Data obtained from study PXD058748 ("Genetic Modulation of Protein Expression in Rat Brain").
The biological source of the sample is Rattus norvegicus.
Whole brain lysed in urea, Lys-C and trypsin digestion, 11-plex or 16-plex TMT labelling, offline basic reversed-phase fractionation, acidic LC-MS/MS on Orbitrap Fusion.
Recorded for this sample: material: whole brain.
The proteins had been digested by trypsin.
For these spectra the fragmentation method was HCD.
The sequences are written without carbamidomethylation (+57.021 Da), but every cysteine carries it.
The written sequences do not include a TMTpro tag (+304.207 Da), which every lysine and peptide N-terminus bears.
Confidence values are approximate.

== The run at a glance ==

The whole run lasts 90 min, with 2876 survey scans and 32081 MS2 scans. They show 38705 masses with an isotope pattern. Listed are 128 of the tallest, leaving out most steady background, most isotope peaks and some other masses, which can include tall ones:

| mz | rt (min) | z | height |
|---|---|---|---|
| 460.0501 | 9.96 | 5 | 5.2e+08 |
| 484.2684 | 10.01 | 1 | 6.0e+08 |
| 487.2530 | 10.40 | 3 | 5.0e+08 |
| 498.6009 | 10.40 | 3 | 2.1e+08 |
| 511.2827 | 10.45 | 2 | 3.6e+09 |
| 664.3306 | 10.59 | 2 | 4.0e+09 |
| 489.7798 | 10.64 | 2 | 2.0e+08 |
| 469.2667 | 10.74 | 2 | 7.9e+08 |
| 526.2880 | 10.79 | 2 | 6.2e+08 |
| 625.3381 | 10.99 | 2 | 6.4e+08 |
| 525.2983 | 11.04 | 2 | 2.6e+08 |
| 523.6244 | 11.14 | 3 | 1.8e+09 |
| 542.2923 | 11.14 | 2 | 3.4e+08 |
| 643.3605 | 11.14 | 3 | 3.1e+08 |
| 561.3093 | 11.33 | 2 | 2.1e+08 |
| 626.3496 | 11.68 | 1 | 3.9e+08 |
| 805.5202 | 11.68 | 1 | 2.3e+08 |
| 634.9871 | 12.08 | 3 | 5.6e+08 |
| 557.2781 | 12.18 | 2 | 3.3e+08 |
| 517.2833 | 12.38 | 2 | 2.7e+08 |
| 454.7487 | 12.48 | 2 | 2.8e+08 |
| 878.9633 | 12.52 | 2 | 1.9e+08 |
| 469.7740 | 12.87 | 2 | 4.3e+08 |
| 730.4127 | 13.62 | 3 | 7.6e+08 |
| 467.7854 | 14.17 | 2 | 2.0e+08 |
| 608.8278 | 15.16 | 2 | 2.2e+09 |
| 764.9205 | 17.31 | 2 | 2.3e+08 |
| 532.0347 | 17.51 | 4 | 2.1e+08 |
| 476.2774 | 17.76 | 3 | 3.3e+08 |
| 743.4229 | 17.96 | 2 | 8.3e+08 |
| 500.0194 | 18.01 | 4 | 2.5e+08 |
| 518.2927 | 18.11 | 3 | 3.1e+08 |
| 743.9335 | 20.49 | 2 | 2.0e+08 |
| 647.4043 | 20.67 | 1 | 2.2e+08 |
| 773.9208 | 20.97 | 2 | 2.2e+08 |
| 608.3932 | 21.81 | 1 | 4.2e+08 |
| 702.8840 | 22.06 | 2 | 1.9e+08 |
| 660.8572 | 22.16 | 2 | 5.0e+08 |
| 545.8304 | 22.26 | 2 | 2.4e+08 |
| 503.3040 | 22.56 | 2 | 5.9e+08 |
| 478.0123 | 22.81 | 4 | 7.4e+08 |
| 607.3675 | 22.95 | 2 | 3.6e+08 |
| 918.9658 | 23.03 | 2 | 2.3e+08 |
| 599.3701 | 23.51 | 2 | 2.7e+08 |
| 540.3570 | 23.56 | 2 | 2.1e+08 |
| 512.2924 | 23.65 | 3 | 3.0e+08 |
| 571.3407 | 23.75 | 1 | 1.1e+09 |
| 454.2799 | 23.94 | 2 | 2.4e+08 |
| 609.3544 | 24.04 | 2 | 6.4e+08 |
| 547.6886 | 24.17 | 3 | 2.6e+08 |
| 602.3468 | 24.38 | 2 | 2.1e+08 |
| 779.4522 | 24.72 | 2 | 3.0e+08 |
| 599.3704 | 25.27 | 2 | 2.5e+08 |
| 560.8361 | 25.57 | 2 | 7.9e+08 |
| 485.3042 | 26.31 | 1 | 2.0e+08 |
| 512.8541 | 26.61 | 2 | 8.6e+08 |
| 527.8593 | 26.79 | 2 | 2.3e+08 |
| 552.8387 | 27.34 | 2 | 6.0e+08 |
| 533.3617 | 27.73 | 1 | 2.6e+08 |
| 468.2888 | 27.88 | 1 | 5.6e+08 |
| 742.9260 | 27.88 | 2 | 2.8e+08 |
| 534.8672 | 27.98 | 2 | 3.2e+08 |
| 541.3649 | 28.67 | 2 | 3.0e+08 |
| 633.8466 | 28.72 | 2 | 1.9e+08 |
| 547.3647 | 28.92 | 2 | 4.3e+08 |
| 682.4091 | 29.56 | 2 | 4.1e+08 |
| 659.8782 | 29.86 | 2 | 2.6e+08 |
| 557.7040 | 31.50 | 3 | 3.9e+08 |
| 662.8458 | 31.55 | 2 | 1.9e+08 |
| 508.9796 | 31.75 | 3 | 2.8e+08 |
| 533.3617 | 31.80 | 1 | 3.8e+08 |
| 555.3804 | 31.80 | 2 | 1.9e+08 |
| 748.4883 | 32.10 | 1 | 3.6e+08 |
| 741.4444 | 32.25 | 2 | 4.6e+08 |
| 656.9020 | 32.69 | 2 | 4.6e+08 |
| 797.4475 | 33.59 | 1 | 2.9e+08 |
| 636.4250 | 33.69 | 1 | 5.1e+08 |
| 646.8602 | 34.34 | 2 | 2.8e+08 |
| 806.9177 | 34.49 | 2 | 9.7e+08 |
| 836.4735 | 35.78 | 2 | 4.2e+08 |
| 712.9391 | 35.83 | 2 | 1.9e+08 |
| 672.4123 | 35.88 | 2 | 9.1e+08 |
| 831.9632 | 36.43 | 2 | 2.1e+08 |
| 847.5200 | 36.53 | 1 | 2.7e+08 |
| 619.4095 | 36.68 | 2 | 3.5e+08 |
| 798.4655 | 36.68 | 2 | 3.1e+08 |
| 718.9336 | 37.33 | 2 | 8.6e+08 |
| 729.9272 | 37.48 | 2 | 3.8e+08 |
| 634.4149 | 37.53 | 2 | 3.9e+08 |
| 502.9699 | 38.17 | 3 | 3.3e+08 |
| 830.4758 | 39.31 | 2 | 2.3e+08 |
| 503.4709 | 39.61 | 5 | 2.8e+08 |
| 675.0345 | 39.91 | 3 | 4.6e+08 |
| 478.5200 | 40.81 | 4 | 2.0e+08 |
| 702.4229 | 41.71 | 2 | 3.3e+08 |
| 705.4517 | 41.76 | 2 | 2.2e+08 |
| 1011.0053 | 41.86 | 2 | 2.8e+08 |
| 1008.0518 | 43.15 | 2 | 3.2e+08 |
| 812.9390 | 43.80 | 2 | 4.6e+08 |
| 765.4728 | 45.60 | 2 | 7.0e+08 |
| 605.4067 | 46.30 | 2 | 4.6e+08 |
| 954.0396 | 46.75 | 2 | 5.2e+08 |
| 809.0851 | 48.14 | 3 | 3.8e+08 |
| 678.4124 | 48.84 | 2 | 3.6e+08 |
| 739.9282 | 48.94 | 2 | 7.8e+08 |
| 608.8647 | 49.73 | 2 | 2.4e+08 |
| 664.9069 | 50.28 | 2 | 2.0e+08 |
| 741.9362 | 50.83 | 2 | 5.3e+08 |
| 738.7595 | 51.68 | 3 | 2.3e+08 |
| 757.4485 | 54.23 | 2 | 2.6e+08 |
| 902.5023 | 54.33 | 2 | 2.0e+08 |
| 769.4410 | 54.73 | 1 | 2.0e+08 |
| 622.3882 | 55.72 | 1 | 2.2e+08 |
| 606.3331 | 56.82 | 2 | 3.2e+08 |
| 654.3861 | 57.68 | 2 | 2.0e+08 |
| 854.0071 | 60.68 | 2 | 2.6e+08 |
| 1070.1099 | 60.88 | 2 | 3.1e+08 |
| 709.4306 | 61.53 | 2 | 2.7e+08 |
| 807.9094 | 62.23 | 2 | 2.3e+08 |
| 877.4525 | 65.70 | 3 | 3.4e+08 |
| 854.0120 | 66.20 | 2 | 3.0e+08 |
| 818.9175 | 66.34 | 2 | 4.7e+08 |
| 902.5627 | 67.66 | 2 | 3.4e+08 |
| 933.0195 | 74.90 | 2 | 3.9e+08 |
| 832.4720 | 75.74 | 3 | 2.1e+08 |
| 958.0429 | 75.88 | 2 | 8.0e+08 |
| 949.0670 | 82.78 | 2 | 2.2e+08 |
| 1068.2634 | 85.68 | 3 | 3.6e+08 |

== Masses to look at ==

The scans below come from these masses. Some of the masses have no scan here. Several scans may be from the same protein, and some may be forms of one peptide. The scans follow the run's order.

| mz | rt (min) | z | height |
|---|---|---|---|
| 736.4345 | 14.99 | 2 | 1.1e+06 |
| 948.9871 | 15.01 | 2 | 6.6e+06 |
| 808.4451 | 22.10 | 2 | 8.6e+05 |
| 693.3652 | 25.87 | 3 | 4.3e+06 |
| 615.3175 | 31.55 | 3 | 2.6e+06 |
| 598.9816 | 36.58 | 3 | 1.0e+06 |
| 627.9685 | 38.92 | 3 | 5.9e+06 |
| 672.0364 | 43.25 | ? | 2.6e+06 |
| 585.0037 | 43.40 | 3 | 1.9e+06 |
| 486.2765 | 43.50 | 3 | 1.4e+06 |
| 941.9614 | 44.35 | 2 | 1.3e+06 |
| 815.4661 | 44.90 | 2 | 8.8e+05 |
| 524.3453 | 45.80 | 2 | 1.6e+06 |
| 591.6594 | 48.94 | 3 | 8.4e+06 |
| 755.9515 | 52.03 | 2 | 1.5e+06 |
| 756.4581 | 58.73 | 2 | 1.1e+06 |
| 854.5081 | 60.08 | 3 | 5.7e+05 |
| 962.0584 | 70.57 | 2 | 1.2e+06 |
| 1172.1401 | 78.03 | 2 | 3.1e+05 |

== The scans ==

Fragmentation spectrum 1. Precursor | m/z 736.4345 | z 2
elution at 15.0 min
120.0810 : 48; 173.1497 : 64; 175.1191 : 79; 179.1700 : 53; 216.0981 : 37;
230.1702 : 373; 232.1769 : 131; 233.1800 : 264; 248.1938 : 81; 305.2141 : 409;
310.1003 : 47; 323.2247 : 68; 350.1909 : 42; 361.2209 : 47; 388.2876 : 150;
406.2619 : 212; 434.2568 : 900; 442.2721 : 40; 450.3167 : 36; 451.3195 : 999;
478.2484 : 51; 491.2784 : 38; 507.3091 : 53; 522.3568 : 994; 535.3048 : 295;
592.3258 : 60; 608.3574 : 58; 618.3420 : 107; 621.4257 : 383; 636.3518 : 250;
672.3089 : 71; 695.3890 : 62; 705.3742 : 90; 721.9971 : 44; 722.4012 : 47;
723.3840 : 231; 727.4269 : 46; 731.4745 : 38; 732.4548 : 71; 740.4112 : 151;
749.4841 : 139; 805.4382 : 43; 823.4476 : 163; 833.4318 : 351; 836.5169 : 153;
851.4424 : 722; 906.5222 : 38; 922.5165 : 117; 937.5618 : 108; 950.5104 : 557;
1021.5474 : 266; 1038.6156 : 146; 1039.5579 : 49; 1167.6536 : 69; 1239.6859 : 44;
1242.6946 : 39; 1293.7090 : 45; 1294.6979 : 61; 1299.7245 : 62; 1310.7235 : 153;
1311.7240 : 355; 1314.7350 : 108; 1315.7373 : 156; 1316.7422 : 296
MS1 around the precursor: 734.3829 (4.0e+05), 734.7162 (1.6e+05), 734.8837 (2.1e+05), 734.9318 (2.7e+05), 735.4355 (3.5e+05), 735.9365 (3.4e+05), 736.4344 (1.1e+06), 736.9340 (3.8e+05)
Identified fragments: 451.3195 = y1 | 522.3568 = y2 | 621.4257 = y3 | 749.4841 = y4 | 836.5169 = y5 | 937.5618 = y6 | 1038.6156 = y7 | 434.2568 = b1 | 535.3048 = b2 | 636.3518 = b3 | 723.3840 = b4 | 851.4424 = b5 | 950.5104 = b6 | 1021.5474 = b7 | 731.4745 = y4-18 | 732.4548 = y4-17 | 618.3420 = b3-18 | 705.3742 = b4-18 | 833.4318 = b5-18 | 406.2619 = a1 | 507.3091 = a2 | 608.3574 = a3 | 695.3890 = a4 | 823.4476 = a5 | 922.5165 = a6 | 727.4269 = p-18(2+) | 216.0981 = int SQ | 305.2141 = tag ion
Putative peptide: ETTSQVAK
Confidence in the match: very high

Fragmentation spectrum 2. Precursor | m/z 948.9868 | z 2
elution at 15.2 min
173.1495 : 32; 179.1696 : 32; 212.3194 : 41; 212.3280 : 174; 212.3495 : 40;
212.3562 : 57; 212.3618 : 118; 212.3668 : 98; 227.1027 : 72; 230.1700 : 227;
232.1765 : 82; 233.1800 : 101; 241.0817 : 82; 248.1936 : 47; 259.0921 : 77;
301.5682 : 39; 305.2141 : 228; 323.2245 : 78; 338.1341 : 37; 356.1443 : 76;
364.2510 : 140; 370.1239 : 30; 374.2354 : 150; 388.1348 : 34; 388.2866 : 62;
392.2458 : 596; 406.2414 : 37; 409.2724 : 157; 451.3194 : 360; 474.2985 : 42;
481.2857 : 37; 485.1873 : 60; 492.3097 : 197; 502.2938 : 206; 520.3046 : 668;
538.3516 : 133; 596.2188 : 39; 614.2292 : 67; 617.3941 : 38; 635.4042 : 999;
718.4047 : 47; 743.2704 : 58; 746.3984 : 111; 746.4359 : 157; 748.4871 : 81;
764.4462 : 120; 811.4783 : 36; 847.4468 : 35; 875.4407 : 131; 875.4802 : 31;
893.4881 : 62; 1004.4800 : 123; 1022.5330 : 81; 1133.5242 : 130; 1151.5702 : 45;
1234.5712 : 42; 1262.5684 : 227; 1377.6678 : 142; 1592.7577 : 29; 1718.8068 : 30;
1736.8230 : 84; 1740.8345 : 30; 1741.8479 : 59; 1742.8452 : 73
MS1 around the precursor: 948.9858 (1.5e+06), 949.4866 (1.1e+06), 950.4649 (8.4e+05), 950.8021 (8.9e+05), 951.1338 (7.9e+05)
Identified fragments: 451.3194 = y1 | 538.3516 = y2 | 635.4042 = y3 | 764.4462 = y4 | 893.4881 = y5 | 1022.5330 = y6 | 1151.5702 = y7 | 1377.6678 = y9 | 392.2458 = b1 | 520.3046 = b2 | 746.3984 = b4 | 875.4407 = b5 | 1004.4800 = b6 | 1133.5242 = b7 | 1262.5684 = b8 | 617.3941 = y3-18 | 746.4359 = y4-18 | 875.4802 = y5-18 | 502.2938 = b2-18 | 364.2510 = a1 | 492.3097 = a2 | 718.4047 = a4 | 847.4468 = a5 | 1234.5712 = a8 | 227.1027 = int PE | 241.0817 = int EE-18 | 259.0921 = int EE | 338.1341 = int PEE-18 | 356.1443 = int PEE | 370.1239 = int EEE-18 | 388.1348 = int EEE | 485.1873 = int PEEE | 614.2292 = int PEEEE | 743.2704 = int PEEEEE | 305.2141 = tag ion
Putative peptide: SQPEEEEEPSK
Confidence in the match: very high

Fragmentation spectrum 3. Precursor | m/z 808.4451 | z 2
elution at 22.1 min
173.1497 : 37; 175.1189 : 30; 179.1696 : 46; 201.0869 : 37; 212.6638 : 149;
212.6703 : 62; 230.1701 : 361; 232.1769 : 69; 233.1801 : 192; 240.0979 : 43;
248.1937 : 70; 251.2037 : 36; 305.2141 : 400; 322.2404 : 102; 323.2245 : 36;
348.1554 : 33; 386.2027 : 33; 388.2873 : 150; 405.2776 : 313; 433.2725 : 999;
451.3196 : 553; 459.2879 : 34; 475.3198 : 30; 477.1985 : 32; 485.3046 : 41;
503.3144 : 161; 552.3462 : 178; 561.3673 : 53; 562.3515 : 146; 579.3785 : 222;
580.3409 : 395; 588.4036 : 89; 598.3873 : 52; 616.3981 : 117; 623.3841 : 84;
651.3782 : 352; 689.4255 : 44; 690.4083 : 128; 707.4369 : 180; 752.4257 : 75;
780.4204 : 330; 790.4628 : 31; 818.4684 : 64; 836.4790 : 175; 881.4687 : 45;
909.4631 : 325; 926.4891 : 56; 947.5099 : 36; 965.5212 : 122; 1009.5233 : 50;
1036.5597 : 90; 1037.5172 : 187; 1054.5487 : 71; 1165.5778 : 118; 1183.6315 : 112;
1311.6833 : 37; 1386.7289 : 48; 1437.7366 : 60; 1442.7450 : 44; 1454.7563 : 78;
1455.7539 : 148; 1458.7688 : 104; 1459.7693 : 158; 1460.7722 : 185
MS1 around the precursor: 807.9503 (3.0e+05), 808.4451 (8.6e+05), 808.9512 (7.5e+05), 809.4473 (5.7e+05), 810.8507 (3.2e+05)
Identified fragments: 451.3196 = y1 | 579.3785 = y2 | 707.4369 = y3 | 836.4790 = y4 | 965.5212 = y5 | 1036.5597 = y6 | 1183.6315 = y7 | 433.2725 = b1 | 580.3409 = b2 | 651.3782 = b3 | 780.4204 = b4 | 909.4631 = b5 | 1037.5172 = b6 | 1165.5778 = b7 | 561.3673 = y2-18 | 562.3515 = y2-17 | 689.4255 = y3-18 | 690.4083 = y3-17 | 818.4684 = y4-18 | 947.5099 = y5-18 | 405.2776 = a1 | 552.3462 = a2 | 623.3841 = a3 | 752.4257 = a4 | 881.4687 = a5 | 1009.5233 = a6 | 201.0869 = int AE | 348.1554 = int FAE | 477.1985 = int FAEE | 305.2141 = tag ion
Putative peptide: QFAEEQQK
Confidence in the match: high

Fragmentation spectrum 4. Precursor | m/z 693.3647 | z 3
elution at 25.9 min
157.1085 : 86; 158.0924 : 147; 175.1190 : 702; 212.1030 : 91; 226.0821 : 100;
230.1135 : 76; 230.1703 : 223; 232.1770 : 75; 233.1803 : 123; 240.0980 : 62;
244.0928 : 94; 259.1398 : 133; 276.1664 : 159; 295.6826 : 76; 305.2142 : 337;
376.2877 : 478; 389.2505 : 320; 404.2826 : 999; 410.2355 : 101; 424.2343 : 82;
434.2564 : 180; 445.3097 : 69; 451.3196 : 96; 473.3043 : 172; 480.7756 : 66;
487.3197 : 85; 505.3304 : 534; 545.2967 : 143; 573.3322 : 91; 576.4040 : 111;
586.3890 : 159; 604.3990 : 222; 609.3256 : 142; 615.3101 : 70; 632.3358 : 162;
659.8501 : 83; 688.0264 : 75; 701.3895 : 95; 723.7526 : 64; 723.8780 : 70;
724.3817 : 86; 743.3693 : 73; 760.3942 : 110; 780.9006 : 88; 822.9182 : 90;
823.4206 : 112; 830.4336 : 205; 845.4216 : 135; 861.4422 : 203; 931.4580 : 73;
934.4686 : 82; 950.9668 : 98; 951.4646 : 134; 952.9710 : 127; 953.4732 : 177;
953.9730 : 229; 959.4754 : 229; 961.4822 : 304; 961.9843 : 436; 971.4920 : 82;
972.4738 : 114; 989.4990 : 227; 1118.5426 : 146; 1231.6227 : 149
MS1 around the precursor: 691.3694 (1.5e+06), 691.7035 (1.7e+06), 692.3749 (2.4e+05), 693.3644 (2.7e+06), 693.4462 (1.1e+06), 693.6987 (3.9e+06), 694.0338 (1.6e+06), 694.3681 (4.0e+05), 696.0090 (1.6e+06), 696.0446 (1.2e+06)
Identified fragments: 175.1190 = y1 | 276.1664 = y2 | 389.2505 = y3 | 632.3358 = y5 | 760.3942 = y6 | 861.4422 = y7 | 989.4990 = y8 | 1118.5426 = y9 | 1231.6227 = y10 | 822.9182 = y13(2+) | 434.2564 = b1 | 295.6826 = b2(2+) | 424.2343 = b4(2+) | 480.7756 = b5(2+) | 545.2967 = b6(2+) | 609.3256 = b7(2+) | 659.8501 = b8(2+) | 723.8780 = b9(2+) | 780.9006 = b10(2+) | 845.4216 = b11(2+) | 157.1085 = y1-18 | 158.0924 = y1-17 | 259.1398 = y2-17 | 615.3101 = y5-17 | 743.3693 = y6-17 | 971.4920 = y8-18 | 972.4738 = y8-17 | 573.3322 = b2-17 | 701.3895 = b3-17 | 830.4336 = b4-17 | 305.2142 = tag ion | 724.3817 = b9(2+) iso1 | 823.4206 = y13(2+) iso1
Putative peptide: ERQELEQTQNELTR
Confidence in the match: very high

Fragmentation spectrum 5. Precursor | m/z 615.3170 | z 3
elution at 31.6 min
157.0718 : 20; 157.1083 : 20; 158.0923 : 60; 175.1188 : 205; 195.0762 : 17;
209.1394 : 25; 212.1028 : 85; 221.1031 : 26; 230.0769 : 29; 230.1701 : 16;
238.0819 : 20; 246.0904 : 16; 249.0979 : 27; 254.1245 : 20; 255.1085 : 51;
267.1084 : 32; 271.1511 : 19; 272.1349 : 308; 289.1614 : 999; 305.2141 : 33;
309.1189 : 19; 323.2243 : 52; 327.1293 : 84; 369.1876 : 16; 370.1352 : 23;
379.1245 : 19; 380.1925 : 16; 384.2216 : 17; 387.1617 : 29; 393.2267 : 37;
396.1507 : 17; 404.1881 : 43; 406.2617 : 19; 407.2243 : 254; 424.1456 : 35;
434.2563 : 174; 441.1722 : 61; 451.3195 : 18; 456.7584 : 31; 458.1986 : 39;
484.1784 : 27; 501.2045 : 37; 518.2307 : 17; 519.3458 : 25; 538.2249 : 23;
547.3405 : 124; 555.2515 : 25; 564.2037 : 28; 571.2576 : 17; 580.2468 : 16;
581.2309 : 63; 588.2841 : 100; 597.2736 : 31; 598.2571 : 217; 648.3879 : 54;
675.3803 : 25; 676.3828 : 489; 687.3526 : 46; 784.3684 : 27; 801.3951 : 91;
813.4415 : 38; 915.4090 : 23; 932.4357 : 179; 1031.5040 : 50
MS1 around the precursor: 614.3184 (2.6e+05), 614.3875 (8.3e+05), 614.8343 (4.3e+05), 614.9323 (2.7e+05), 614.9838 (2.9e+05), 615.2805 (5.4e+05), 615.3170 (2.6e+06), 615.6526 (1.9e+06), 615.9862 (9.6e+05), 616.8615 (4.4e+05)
Identified fragments: 175.1188 = y1 | 289.1614 = y2 | 588.2841 = y5 | 687.3526 = y6 | 801.3951 = y7 | 932.4357 = y8 | 1031.5040 = y9 | 434.2563 = b1 | 547.3405 = b2 | 676.3828 = b3 | 813.4415 = b4 | 407.2243 = b4(2+) | 456.7584 = b5(2+) | 157.1083 = y1-18 | 158.0923 = y1-17 | 271.1511 = y2-18 | 272.1349 = y2-17 | 571.2576 = y5-17 | 784.3684 = y7-17 | 915.4090 = y8-17 | 406.2617 = a1 | 519.3458 = a2 | 648.3879 = a3 | 246.0904 = int MN | 249.0979 = int EH-18 | 267.1084 = int EH | 380.1925 = int IEH | 305.2141 = tag ion
Putative peptide: EIEHVMNVGNQNR
Confidence in the match: very high

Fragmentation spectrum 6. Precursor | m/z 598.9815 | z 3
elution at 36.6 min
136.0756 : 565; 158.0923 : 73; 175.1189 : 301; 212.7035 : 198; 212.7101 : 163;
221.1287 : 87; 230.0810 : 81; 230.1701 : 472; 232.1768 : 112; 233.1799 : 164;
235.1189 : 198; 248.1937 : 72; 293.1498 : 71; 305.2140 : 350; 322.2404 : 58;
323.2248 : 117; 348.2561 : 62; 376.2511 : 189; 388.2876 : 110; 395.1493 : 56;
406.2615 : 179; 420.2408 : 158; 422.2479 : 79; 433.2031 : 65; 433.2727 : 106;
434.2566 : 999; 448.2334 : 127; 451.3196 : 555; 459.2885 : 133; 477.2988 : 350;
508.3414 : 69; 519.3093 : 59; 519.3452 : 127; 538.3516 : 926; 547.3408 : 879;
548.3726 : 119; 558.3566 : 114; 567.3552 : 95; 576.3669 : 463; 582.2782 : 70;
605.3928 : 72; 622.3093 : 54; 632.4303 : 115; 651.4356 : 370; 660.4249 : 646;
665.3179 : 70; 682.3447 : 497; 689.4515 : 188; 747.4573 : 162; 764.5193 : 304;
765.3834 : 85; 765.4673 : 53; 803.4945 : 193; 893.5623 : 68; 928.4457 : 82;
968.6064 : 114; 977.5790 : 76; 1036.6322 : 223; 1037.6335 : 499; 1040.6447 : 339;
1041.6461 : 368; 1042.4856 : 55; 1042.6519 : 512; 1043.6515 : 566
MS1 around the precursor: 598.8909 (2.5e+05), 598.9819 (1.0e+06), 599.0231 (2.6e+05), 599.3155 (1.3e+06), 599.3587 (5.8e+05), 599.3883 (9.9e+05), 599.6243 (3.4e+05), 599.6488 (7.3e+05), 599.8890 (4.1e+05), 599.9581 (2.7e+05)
Identified fragments: 175.1189 = y1 | 448.2334 = y3 | 293.1498 = y4(2+) | 682.3447 = y5 | 376.2511 = b1 | 477.2988 = b2 | 576.3669 = b3 | 689.4515 = b4 | 803.4945 = b5 | 158.0923 = y1-17 | 665.3179 = y5-17 | 765.3834 = y6-64 | 928.4457 = y7-64 | 1042.4856 = y8-64 | 459.2885 = b2-18 | 558.3566 = b3-18 | 348.2561 = a1 | 548.3726 = a3 | 395.1493 = int PHC | 136.0756 = Y immonium | 305.2140 = tag ion
Putative peptide: ATVLNYM[Oxidation]PHCIR
Confidence in the match: very high

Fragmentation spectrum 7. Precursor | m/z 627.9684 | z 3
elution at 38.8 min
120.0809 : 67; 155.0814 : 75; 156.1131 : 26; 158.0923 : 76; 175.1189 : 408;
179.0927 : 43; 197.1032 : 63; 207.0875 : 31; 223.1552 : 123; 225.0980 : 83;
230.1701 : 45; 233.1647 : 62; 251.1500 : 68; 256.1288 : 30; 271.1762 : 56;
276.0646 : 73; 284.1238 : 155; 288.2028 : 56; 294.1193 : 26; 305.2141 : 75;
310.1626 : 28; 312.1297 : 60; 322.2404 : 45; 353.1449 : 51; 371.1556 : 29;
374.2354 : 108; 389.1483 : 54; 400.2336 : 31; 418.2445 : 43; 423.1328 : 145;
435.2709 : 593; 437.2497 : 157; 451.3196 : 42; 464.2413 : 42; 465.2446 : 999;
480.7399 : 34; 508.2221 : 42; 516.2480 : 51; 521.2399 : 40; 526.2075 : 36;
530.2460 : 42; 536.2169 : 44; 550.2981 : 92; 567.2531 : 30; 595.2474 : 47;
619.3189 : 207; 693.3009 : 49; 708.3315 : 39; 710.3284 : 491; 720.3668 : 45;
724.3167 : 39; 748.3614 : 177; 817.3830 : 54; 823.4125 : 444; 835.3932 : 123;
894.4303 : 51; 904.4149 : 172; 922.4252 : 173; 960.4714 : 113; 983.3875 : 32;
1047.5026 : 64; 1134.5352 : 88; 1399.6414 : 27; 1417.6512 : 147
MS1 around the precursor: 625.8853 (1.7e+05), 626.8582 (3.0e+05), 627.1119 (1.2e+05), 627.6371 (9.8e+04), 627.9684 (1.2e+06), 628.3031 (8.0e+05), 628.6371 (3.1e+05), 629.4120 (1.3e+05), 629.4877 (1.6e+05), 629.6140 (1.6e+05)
Identified fragments: 175.1189 = y1 | 288.2028 = y2 | 435.2709 = y3 | 550.2981 = y4 | 710.3284 = y5 | 823.4125 = y6 | 960.4714 = y7 | 480.7399 = y7(2+) | 1047.5026 = y8 | 1134.5352 = y9 | 1417.6512 = y12 | 465.2446 = b1 | 619.3189 = b3 | 748.3614 = b4 | 835.3932 = b5 | 922.4252 = b6 | 530.2460 = b7(2+) | 724.3167 = b10(2+) | 158.0923 = y1-17 | 271.1762 = y2-17 | 418.2445 = y3-17 | 693.3009 = y5-17 | 1399.6414 = y12-18 | 817.3830 = b5-18 | 904.4149 = b6-18 | 521.2399 = b7-18(2+) | 437.2497 = a1 | 720.3668 = a4 | 894.4303 = a6 | 155.0814 = int PG | 197.1032 = int SH-28 | 207.0875 = int SH-18 | 223.1552 = int HI-28 | 225.0980 = int SH | 251.1500 = int HI | 276.0646 = int CD | 284.1238 = int PGE | 294.1193 = int SSH-18 | 312.1297 = int SSH | 371.1556 = int PGES | 389.1483 = int ICD | 423.1328 = int CDF | 526.2075 = int HICD | 536.2169 = int ICDF | 595.2474 = int PGESSH | 120.0809 = F immonium | 305.2141 = tag ion
Putative peptide: CPGESSHICDFIR
Confidence in the match: very high

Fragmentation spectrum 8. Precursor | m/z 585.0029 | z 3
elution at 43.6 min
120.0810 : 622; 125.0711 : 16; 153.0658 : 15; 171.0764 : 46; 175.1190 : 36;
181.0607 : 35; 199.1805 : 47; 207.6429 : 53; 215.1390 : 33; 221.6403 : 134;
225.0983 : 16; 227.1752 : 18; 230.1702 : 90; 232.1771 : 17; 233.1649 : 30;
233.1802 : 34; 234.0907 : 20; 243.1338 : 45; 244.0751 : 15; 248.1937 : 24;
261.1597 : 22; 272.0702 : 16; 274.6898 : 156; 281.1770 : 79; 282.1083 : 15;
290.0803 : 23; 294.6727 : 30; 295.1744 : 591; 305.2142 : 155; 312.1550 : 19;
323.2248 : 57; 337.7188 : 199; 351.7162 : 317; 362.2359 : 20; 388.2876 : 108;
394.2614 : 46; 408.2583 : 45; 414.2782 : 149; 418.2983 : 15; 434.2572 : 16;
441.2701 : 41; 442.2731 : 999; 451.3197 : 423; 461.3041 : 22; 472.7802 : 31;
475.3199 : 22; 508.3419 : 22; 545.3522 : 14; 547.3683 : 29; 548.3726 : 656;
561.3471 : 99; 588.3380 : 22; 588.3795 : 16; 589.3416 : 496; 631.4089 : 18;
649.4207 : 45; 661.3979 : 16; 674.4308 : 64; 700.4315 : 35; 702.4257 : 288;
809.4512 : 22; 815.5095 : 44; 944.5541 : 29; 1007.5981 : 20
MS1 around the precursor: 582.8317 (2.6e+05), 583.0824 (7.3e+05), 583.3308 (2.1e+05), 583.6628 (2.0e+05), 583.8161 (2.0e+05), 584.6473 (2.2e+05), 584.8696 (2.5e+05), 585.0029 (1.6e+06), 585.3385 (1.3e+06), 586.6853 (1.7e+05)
Identified fragments: 451.3197 = y1 | 548.3726 = y2 | 274.6898 = y2(2+) | 649.4207 = y3 | 809.4512 = y4 | 442.2731 = b1 | 221.6403 = b1(2+) | 589.3416 = b2 | 295.1744 = b2(2+) | 702.4257 = b3 | 351.7162 = b3(2+) | 815.5095 = b4 | 408.2583 = b4(2+) | 944.5541 = b5 | 472.7802 = b5(2+) | 631.4089 = y3-18 | 414.2782 = a1 | 561.3471 = a2 | 674.4308 = a3 | 199.1805 = int LI-28 | 215.1390 = int IE-28 | 227.1752 = int LI | 233.1649 = int FL-28 | 243.1338 = int IE | 261.1597 = int FL | 272.0702 = int EC-18 | 290.0803 = int EC | 120.0810 = F immonium | 305.2142 = tag ion
Putative peptide: HFLIECTPK
Confidence in the match: very high

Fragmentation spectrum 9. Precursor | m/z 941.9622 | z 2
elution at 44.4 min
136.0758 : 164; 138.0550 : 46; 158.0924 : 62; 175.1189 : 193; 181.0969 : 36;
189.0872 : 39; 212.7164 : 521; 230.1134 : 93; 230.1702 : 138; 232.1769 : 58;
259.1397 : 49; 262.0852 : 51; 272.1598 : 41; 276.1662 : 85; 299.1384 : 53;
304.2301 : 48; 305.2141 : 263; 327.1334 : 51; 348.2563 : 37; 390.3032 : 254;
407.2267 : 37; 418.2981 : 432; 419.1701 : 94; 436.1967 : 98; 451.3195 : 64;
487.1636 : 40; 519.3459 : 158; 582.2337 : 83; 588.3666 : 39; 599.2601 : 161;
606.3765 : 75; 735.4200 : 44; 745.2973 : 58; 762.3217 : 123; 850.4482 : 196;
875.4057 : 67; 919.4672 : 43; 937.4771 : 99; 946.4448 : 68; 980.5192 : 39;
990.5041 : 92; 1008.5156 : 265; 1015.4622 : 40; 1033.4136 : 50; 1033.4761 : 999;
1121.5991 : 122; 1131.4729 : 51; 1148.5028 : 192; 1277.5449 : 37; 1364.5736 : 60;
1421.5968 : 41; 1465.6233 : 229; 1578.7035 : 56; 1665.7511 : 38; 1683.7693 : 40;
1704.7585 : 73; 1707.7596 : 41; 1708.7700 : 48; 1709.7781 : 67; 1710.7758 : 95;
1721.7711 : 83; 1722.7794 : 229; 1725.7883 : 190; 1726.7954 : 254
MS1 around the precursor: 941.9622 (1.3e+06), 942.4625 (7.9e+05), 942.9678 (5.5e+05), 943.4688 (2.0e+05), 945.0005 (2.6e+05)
Identified fragments: 175.1189 = y1 | 276.1662 = y2 | 436.1967 = y3 | 599.2601 = y4 | 762.3217 = y5 | 875.4057 = y6 | 946.4448 = y7 | 1033.4761 = y8 | 1148.5028 = y9 | 1277.5449 = y10 | 1364.5736 = y11 | 1465.6233 = y12 | 418.2981 = b1 | 519.3459 = b2 | 606.3765 = b3 | 735.4200 = b4 | 850.4482 = b5 | 937.4771 = b6 | 1008.5156 = b7 | 1121.5991 = b8 | 158.0924 = y1-17 | 259.1397 = y2-17 | 419.1701 = y3-17 | 582.2337 = y4-17 | 745.2973 = y5-17 | 1015.4622 = y8-18 | 1131.4729 = y9-17 | 588.3666 = b3-18 | 919.4672 = b6-18 | 990.5041 = b7-18 | 390.3032 = a1 | 980.5192 = a7 | 189.0872 = int TS | 262.0852 = int CT | 272.1598 = int SAI | 299.1384 = int YY-28 | 327.1334 = int YY | 487.1636 = int YYC | 136.0758 = Y immonium | 305.2141 = tag ion
Putative peptide: LTSEDSAIYYCTR
Confidence in the match: very high

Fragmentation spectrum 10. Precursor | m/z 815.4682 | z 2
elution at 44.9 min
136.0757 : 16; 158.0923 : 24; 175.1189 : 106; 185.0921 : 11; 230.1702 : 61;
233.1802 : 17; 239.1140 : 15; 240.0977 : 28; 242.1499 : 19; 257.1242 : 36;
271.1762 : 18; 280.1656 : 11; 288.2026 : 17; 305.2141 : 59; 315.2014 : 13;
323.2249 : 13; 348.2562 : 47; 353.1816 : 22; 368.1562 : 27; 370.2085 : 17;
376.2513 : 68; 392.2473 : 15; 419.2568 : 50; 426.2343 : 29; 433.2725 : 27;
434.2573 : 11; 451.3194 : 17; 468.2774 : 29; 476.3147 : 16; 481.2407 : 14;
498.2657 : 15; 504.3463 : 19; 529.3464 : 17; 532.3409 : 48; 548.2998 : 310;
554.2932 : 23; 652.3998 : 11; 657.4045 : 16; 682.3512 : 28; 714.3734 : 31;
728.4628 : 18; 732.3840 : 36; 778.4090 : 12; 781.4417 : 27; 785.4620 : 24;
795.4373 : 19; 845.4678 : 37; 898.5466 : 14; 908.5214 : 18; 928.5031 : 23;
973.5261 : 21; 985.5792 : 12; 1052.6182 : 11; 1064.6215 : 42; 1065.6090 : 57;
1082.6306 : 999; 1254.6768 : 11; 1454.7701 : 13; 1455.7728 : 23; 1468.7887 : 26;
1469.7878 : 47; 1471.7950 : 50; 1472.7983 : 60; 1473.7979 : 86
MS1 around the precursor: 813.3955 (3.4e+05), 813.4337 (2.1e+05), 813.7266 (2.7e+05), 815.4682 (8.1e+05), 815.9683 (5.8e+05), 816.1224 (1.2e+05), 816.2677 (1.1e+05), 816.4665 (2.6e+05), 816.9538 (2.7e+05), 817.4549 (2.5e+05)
Identified fragments: 175.1189 = y1 | 288.2026 = y2 | 529.3464 = y4 | 657.4045 = y5 | 785.4620 = y6 | 898.5466 = y7 | 985.5792 = y8 | 1082.6306 = y9 | 1254.6768 = y11 | 376.2513 = b1 | 433.2725 = b2 | 548.2998 = b3 | 732.3840 = b5 | 845.4678 = b6 | 973.5261 = b7 | 158.0923 = y1-17 | 271.1762 = y2-17 | 1064.6215 = y9-18 | 1065.6090 = y9-17 | 714.3734 = b5-18 | 348.2562 = a1 | 185.0921 = int PS | 242.1499 = int LQ | 257.1242 = int QQ | 370.2085 = int LQQ | 426.2343 = int PSLQ | 498.2657 = int LQQQ | 554.2932 = int PSLQQ | 682.3512 = int PSLQQQ | 305.2141 = tag ion
Putative peptide: AGDPSLQQQLLR
Confidence in the match: very high

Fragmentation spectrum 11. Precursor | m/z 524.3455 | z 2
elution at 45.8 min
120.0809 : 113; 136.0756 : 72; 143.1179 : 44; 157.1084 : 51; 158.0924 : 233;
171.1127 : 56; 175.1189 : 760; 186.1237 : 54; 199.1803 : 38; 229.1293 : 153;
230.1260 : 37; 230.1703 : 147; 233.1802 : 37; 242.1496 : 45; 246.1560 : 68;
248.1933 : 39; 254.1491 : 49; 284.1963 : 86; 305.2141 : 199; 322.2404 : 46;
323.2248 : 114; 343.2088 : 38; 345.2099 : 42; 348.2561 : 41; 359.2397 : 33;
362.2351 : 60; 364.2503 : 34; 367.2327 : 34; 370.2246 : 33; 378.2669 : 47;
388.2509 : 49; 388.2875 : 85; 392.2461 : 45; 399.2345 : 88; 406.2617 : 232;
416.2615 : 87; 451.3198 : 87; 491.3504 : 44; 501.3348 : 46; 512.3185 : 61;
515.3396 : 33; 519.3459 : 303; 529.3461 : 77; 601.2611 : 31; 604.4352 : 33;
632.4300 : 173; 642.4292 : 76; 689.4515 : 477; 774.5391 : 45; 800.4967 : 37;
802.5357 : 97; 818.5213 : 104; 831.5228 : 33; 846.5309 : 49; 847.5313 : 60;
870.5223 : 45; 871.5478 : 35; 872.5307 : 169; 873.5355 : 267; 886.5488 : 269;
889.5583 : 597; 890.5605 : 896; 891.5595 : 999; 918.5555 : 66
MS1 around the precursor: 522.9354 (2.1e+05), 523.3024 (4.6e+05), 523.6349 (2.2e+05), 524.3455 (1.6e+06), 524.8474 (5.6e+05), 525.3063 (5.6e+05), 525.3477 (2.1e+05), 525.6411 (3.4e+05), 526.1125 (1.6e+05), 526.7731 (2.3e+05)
Identified fragments: 175.1189 = y1 | 246.1560 = y2 | 359.2397 = y3 | 416.2615 = y4 | 529.3461 = y5 | 642.4292 = y6 | 406.2617 = b1 | 519.3459 = b2 | 632.4300 = b3 | 689.4515 = b4 | 802.5357 = b5 | 157.1084 = y1-18 | 158.0924 = y1-17 | 229.1293 = y2-17 | 399.2345 = y4-17 | 512.3185 = y5-17 | 501.3348 = b2-18 | 378.2669 = a1 | 491.3504 = a2 | 604.4352 = a3 | 774.5391 = a5 | 515.3396 = p-18(2+) | 242.1496 = int GLA | 284.1963 = int LIG | 305.2141 = tag ion
Putative peptide: TLIGLAR
Confidence in the match: very low
Also possible: TILGIAR, very low; TILGLAR, very low

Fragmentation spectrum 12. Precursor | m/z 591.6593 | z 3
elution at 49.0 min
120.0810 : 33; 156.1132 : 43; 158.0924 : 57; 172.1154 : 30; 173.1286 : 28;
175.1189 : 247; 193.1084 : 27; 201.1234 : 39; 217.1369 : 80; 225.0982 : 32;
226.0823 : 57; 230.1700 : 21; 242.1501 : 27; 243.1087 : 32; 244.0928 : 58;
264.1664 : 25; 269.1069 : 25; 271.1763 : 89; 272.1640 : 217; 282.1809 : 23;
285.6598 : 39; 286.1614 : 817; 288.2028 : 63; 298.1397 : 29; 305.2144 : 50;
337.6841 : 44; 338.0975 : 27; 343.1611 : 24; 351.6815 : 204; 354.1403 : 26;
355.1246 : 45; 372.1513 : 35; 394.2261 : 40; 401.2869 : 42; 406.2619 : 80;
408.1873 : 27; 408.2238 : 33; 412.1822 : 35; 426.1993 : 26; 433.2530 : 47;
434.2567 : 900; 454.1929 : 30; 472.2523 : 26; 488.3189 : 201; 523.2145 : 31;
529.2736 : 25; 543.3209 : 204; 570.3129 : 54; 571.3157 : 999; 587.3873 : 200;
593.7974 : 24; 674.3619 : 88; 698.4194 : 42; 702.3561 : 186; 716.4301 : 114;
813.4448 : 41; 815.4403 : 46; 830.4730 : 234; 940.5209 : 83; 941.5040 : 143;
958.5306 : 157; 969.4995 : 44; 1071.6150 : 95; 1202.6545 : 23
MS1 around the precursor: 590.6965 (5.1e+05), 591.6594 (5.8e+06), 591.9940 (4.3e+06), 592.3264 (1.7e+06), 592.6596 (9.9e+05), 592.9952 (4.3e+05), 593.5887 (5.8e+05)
Identified fragments: 175.1189 = y1 | 288.2028 = y2 | 401.2869 = y3 | 488.3189 = y4 | 587.3873 = y5 | 716.4301 = y6 | 830.4730 = y7 | 958.5306 = y8 | 1071.6150 = y9 | 1202.6545 = y10 | 434.2567 = b1 | 571.3157 = b2 | 286.1614 = b2(2+) | 702.3561 = b3 | 351.6815 = b3(2+) | 815.4403 = b4 | 408.2238 = b4(2+) | 472.2523 = b5(2+) | 529.2736 = b6(2+) | 593.7974 = b7(2+) | 158.0924 = y1-17 | 271.1763 = y2-17 | 698.4194 = y6-18 | 813.4448 = y7-17 | 940.5209 = y8-18 | 941.5040 = y8-17 | 406.2619 = a1 | 543.3209 = a2 | 674.3619 = a3 | 173.1286 = int SI-28 | 201.1234 = int SI | 226.0823 = int NE-18 | 242.1501 = int IQ | 243.1087 = int QN | 244.0928 = int NE | 269.1069 = int HM | 343.1611 = int NEV | 354.1403 = int QNE-18 | 372.1513 = int QNE | 305.2144 = tag ion
Putative peptide: EHMIQNEVSILR
Confidence in the match: very high

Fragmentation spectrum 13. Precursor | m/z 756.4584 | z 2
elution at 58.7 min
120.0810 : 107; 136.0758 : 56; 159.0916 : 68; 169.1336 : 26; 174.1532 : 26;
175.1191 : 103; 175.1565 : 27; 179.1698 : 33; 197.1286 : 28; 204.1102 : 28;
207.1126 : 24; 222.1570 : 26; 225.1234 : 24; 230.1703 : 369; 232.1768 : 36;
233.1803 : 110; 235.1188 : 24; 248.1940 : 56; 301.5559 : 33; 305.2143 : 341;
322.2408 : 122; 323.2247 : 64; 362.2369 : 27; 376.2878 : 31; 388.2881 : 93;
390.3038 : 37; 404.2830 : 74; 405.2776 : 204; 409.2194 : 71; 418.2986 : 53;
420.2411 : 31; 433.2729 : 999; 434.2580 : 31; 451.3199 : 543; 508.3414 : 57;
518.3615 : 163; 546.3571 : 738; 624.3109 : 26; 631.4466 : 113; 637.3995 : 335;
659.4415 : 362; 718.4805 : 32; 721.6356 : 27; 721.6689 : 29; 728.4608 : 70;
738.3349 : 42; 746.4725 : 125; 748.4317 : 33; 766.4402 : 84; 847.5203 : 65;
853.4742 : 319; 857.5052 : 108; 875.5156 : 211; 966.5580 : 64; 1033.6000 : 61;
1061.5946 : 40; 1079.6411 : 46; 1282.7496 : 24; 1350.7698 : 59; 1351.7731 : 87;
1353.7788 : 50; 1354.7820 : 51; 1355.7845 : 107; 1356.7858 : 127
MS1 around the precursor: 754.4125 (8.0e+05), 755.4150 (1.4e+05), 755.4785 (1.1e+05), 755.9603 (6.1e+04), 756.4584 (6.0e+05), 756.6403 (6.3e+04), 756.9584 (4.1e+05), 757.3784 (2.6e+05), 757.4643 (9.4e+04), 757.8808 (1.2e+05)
Identified fragments: 451.3199 = y1 | 637.3995 = y2 | 766.4402 = y3 | 853.4742 = y4 | 966.5580 = y5 | 1079.6411 = y6 | 433.2729 = b1 | 546.3571 = b2 | 659.4415 = b3 | 746.4725 = b4 | 875.5156 = b5 | 1061.5946 = b6 | 748.4317 = y3-18 | 728.4608 = b4-18 | 857.5052 = b5-18 | 405.2776 = a1 | 518.3615 = a2 | 631.4466 = a3 | 718.4805 = a4 | 847.5203 = a5 | 1033.6000 = a6 | 159.0916 = W immonium | 305.2143 = tag ion
Putative peptide: QLISEWK
Confidence in the match: very high

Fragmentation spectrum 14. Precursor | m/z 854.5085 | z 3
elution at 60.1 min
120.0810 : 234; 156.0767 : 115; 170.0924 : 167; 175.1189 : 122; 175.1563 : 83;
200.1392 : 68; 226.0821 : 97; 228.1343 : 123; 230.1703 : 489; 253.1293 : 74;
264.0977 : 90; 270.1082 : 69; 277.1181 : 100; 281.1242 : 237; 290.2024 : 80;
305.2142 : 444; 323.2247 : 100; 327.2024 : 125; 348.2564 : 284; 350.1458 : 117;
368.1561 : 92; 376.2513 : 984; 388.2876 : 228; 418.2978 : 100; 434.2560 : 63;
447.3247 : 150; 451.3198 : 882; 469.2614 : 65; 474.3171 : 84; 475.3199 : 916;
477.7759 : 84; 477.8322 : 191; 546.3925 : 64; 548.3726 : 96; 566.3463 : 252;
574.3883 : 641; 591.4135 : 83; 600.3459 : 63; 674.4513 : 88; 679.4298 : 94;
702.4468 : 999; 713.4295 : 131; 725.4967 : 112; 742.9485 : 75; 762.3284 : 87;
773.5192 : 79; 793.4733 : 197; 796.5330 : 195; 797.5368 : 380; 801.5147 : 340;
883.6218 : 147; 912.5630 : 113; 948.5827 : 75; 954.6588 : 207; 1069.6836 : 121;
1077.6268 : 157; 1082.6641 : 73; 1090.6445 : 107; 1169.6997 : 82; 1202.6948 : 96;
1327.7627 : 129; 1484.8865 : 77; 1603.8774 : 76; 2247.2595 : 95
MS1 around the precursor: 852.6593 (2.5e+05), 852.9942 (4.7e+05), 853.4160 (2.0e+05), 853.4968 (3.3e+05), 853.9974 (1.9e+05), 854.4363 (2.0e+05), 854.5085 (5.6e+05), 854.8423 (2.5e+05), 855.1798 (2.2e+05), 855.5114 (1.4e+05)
Identified fragments: 451.3198 = y1 | 883.6218 = y2 | 954.6588 = y3 | 477.8322 = y3(2+) | 1069.6836 = y4 | 1484.8865 = y9 | 742.9485 = y9(2+) | 376.2513 = b1 | 475.3199 = b2 | 574.3883 = b3 | 702.4468 = b4 | 801.5147 = b5 | 948.5827 = b6 | 1077.6268 = b7 | 348.2564 = a1 | 447.3247 = a2 | 546.3925 = a3 | 674.4513 = a4 | 773.5192 = a5 | 200.1392 = int VQ-28 | 228.1343 = int VQ | 277.1181 = int FE | 327.2024 = int VVQ | 120.0810 = F immonium | 305.2142 = tag ion
Putative peptide: AVVQVFEGTSGIDAKK
Confidence in the match: very high

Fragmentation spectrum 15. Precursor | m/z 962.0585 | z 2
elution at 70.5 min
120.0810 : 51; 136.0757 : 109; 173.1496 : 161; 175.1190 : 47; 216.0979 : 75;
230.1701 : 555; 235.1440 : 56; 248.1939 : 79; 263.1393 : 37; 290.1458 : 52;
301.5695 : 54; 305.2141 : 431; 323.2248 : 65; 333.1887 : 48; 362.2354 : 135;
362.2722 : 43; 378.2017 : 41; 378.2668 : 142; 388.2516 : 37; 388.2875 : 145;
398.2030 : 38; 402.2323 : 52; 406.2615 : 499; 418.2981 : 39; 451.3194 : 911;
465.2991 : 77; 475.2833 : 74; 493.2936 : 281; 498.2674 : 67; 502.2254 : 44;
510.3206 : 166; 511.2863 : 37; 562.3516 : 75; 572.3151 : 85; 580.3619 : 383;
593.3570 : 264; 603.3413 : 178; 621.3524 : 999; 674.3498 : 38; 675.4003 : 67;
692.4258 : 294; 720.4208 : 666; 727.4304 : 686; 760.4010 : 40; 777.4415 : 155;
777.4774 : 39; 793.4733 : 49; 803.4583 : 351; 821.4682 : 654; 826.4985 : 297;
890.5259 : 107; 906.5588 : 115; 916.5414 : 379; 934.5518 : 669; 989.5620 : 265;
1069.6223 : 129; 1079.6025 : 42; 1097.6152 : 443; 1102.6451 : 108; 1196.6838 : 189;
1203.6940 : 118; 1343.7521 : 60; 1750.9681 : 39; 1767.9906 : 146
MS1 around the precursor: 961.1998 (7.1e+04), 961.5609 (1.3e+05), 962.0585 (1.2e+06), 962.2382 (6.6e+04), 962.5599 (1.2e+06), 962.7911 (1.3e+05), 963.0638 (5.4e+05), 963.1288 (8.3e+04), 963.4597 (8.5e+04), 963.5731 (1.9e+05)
Identified fragments: 451.3194 = y1 | 580.3619 = y2 | 727.4304 = y3 | 826.4985 = y4 | 989.5620 = y5 | 1102.6451 = y6 | 1203.6940 = y7 | 406.2615 = b1 | 493.2936 = b2 | 621.3524 = b3 | 720.4208 = b4 | 821.4682 = b5 | 934.5518 = b6 | 1097.6152 = b7 | 1196.6838 = b8 | 1343.7521 = b9 | 562.3516 = y2-18 | 475.2833 = b2-18 | 603.3413 = b3-18 | 803.4583 = b5-18 | 916.5414 = b6-18 | 1079.6025 = b7-18 | 378.2668 = a1 | 465.2991 = a2 | 593.3570 = a3 | 692.4258 = a4 | 793.4733 = a5 | 906.5588 = a6 | 1069.6223 = a7 | 216.0979 = int SQ | 235.1440 = int YV-28 | 263.1393 = int YV | 378.2017 = int TLY | 120.0810 = F immonium | 136.0757 = Y immonium | 305.2141 = tag ion
Putative peptide: TSQVTLYVFEK
Confidence in the match: very high

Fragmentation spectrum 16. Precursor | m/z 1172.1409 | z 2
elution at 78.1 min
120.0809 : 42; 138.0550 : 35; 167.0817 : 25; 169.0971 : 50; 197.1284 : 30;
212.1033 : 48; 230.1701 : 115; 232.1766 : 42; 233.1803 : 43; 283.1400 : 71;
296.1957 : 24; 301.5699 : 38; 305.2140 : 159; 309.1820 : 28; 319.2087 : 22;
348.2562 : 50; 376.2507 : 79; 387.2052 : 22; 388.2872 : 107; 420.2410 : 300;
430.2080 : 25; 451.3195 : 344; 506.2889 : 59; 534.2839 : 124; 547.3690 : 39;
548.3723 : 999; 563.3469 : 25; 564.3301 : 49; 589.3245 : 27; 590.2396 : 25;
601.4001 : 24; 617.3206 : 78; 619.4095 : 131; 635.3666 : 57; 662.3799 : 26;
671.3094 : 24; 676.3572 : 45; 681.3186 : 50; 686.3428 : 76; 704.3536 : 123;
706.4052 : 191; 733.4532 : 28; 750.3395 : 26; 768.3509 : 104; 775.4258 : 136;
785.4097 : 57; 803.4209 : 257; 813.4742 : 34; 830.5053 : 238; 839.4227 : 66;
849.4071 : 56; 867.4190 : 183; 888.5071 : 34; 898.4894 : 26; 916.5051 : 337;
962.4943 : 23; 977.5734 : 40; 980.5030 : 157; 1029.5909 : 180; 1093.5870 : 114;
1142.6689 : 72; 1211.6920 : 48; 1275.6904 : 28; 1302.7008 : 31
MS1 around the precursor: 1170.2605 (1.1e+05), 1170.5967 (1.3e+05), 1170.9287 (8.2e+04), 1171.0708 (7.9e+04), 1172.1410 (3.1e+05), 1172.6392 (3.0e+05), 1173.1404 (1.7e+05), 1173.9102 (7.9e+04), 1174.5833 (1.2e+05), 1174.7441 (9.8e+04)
Identified fragments: 451.3195 = y1 | 548.3723 = y2 | 619.4095 = y3 | 733.4532 = y4 | 830.5053 = y5 | 977.5734 = y6 | 420.2410 = b1 | 534.2839 = b2 | 681.3186 = b3 | 768.3509 = b4 | 867.4190 = b5 | 980.5030 = b6 | 1093.5870 = b7 | 601.4001 = y3-18 | 813.4742 = y5-17 | 617.3206 = b3-64 | 704.3536 = b4-64 | 750.3395 = b4-18 | 803.4209 = b5-64 | 849.4071 = b5-18 | 916.5051 = b6-64 | 962.4943 = b6-18 | 1029.5909 = b7-64 | 1142.6689 = b8-64 | 1302.7008 = b9-64 | 506.2889 = a2 | 839.4227 = a5 | 169.0971 = int AP | 212.1033 = int PN | 283.1400 = int PNA | 387.2052 = int LIC | 430.2080 = int FPNA | 120.0809 = F immonium | 305.2140 = tag ion
Putative peptide: DNM[Oxidation]SVILICFPNAPK
Confidence in the match: very high

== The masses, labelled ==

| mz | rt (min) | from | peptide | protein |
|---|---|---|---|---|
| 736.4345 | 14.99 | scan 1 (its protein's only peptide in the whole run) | ETTSQVAK | Similar to regulatory factor X-associated protein (A6JVD9) (rests on one peptide) |
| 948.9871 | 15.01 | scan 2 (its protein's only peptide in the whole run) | SQPEEEEEPSK | Pnpla8 (rests on one peptide) |
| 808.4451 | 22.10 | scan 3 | QFAEEQQK | Synrg |
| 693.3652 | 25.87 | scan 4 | ERQELEQTQNELTR | Kif3b |
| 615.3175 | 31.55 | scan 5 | EIEHVMNVGNQNR | Kif3b |
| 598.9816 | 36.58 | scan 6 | ATVLNYM[Oxidation]PHCIR | A1m |
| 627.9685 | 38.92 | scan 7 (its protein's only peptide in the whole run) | CPGESSHICDFIR | Ppt1 (rests on one peptide) |
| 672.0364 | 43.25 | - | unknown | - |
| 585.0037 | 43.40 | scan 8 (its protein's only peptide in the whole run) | HFLIECTPK | Tns3 (rests on one peptide) |
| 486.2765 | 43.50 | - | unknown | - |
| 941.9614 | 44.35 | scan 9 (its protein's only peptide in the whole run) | LTSEDSAIYYCTR | Ig-like domain-containing protein (A0ABK0L975) (rests on one peptide) |
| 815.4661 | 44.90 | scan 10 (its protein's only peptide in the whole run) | AGDPSLQQQLLR | Ndufaf7 (rests on one peptide) |
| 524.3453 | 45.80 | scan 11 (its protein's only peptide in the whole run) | TLIGLAR (I or L uncertain) | Clps (or a close relative) (rests on one peptide) |
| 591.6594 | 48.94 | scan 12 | EHMIQNEVSILR | Dclk1 |
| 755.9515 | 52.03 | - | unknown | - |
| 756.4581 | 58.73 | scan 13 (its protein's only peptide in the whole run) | QLISEWK | Plppr3 (rests on one peptide) |
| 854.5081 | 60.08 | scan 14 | AVVQVFEGTSGIDAKK | Atp6v1b2 |
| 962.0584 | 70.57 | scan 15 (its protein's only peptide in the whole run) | TSQVTLYVFEK | Mpz (rests on one peptide) |
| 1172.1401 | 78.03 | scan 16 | DNM[Oxidation]SVILICFPNAPK | Ppm1a |

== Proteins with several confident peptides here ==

- Scans 4 and 5: 2 peptides of Kinesin-like protein (Kif3b, A0ABK0LAF7). These scans cover residues 189-201 and 565-578 of its 747 residues.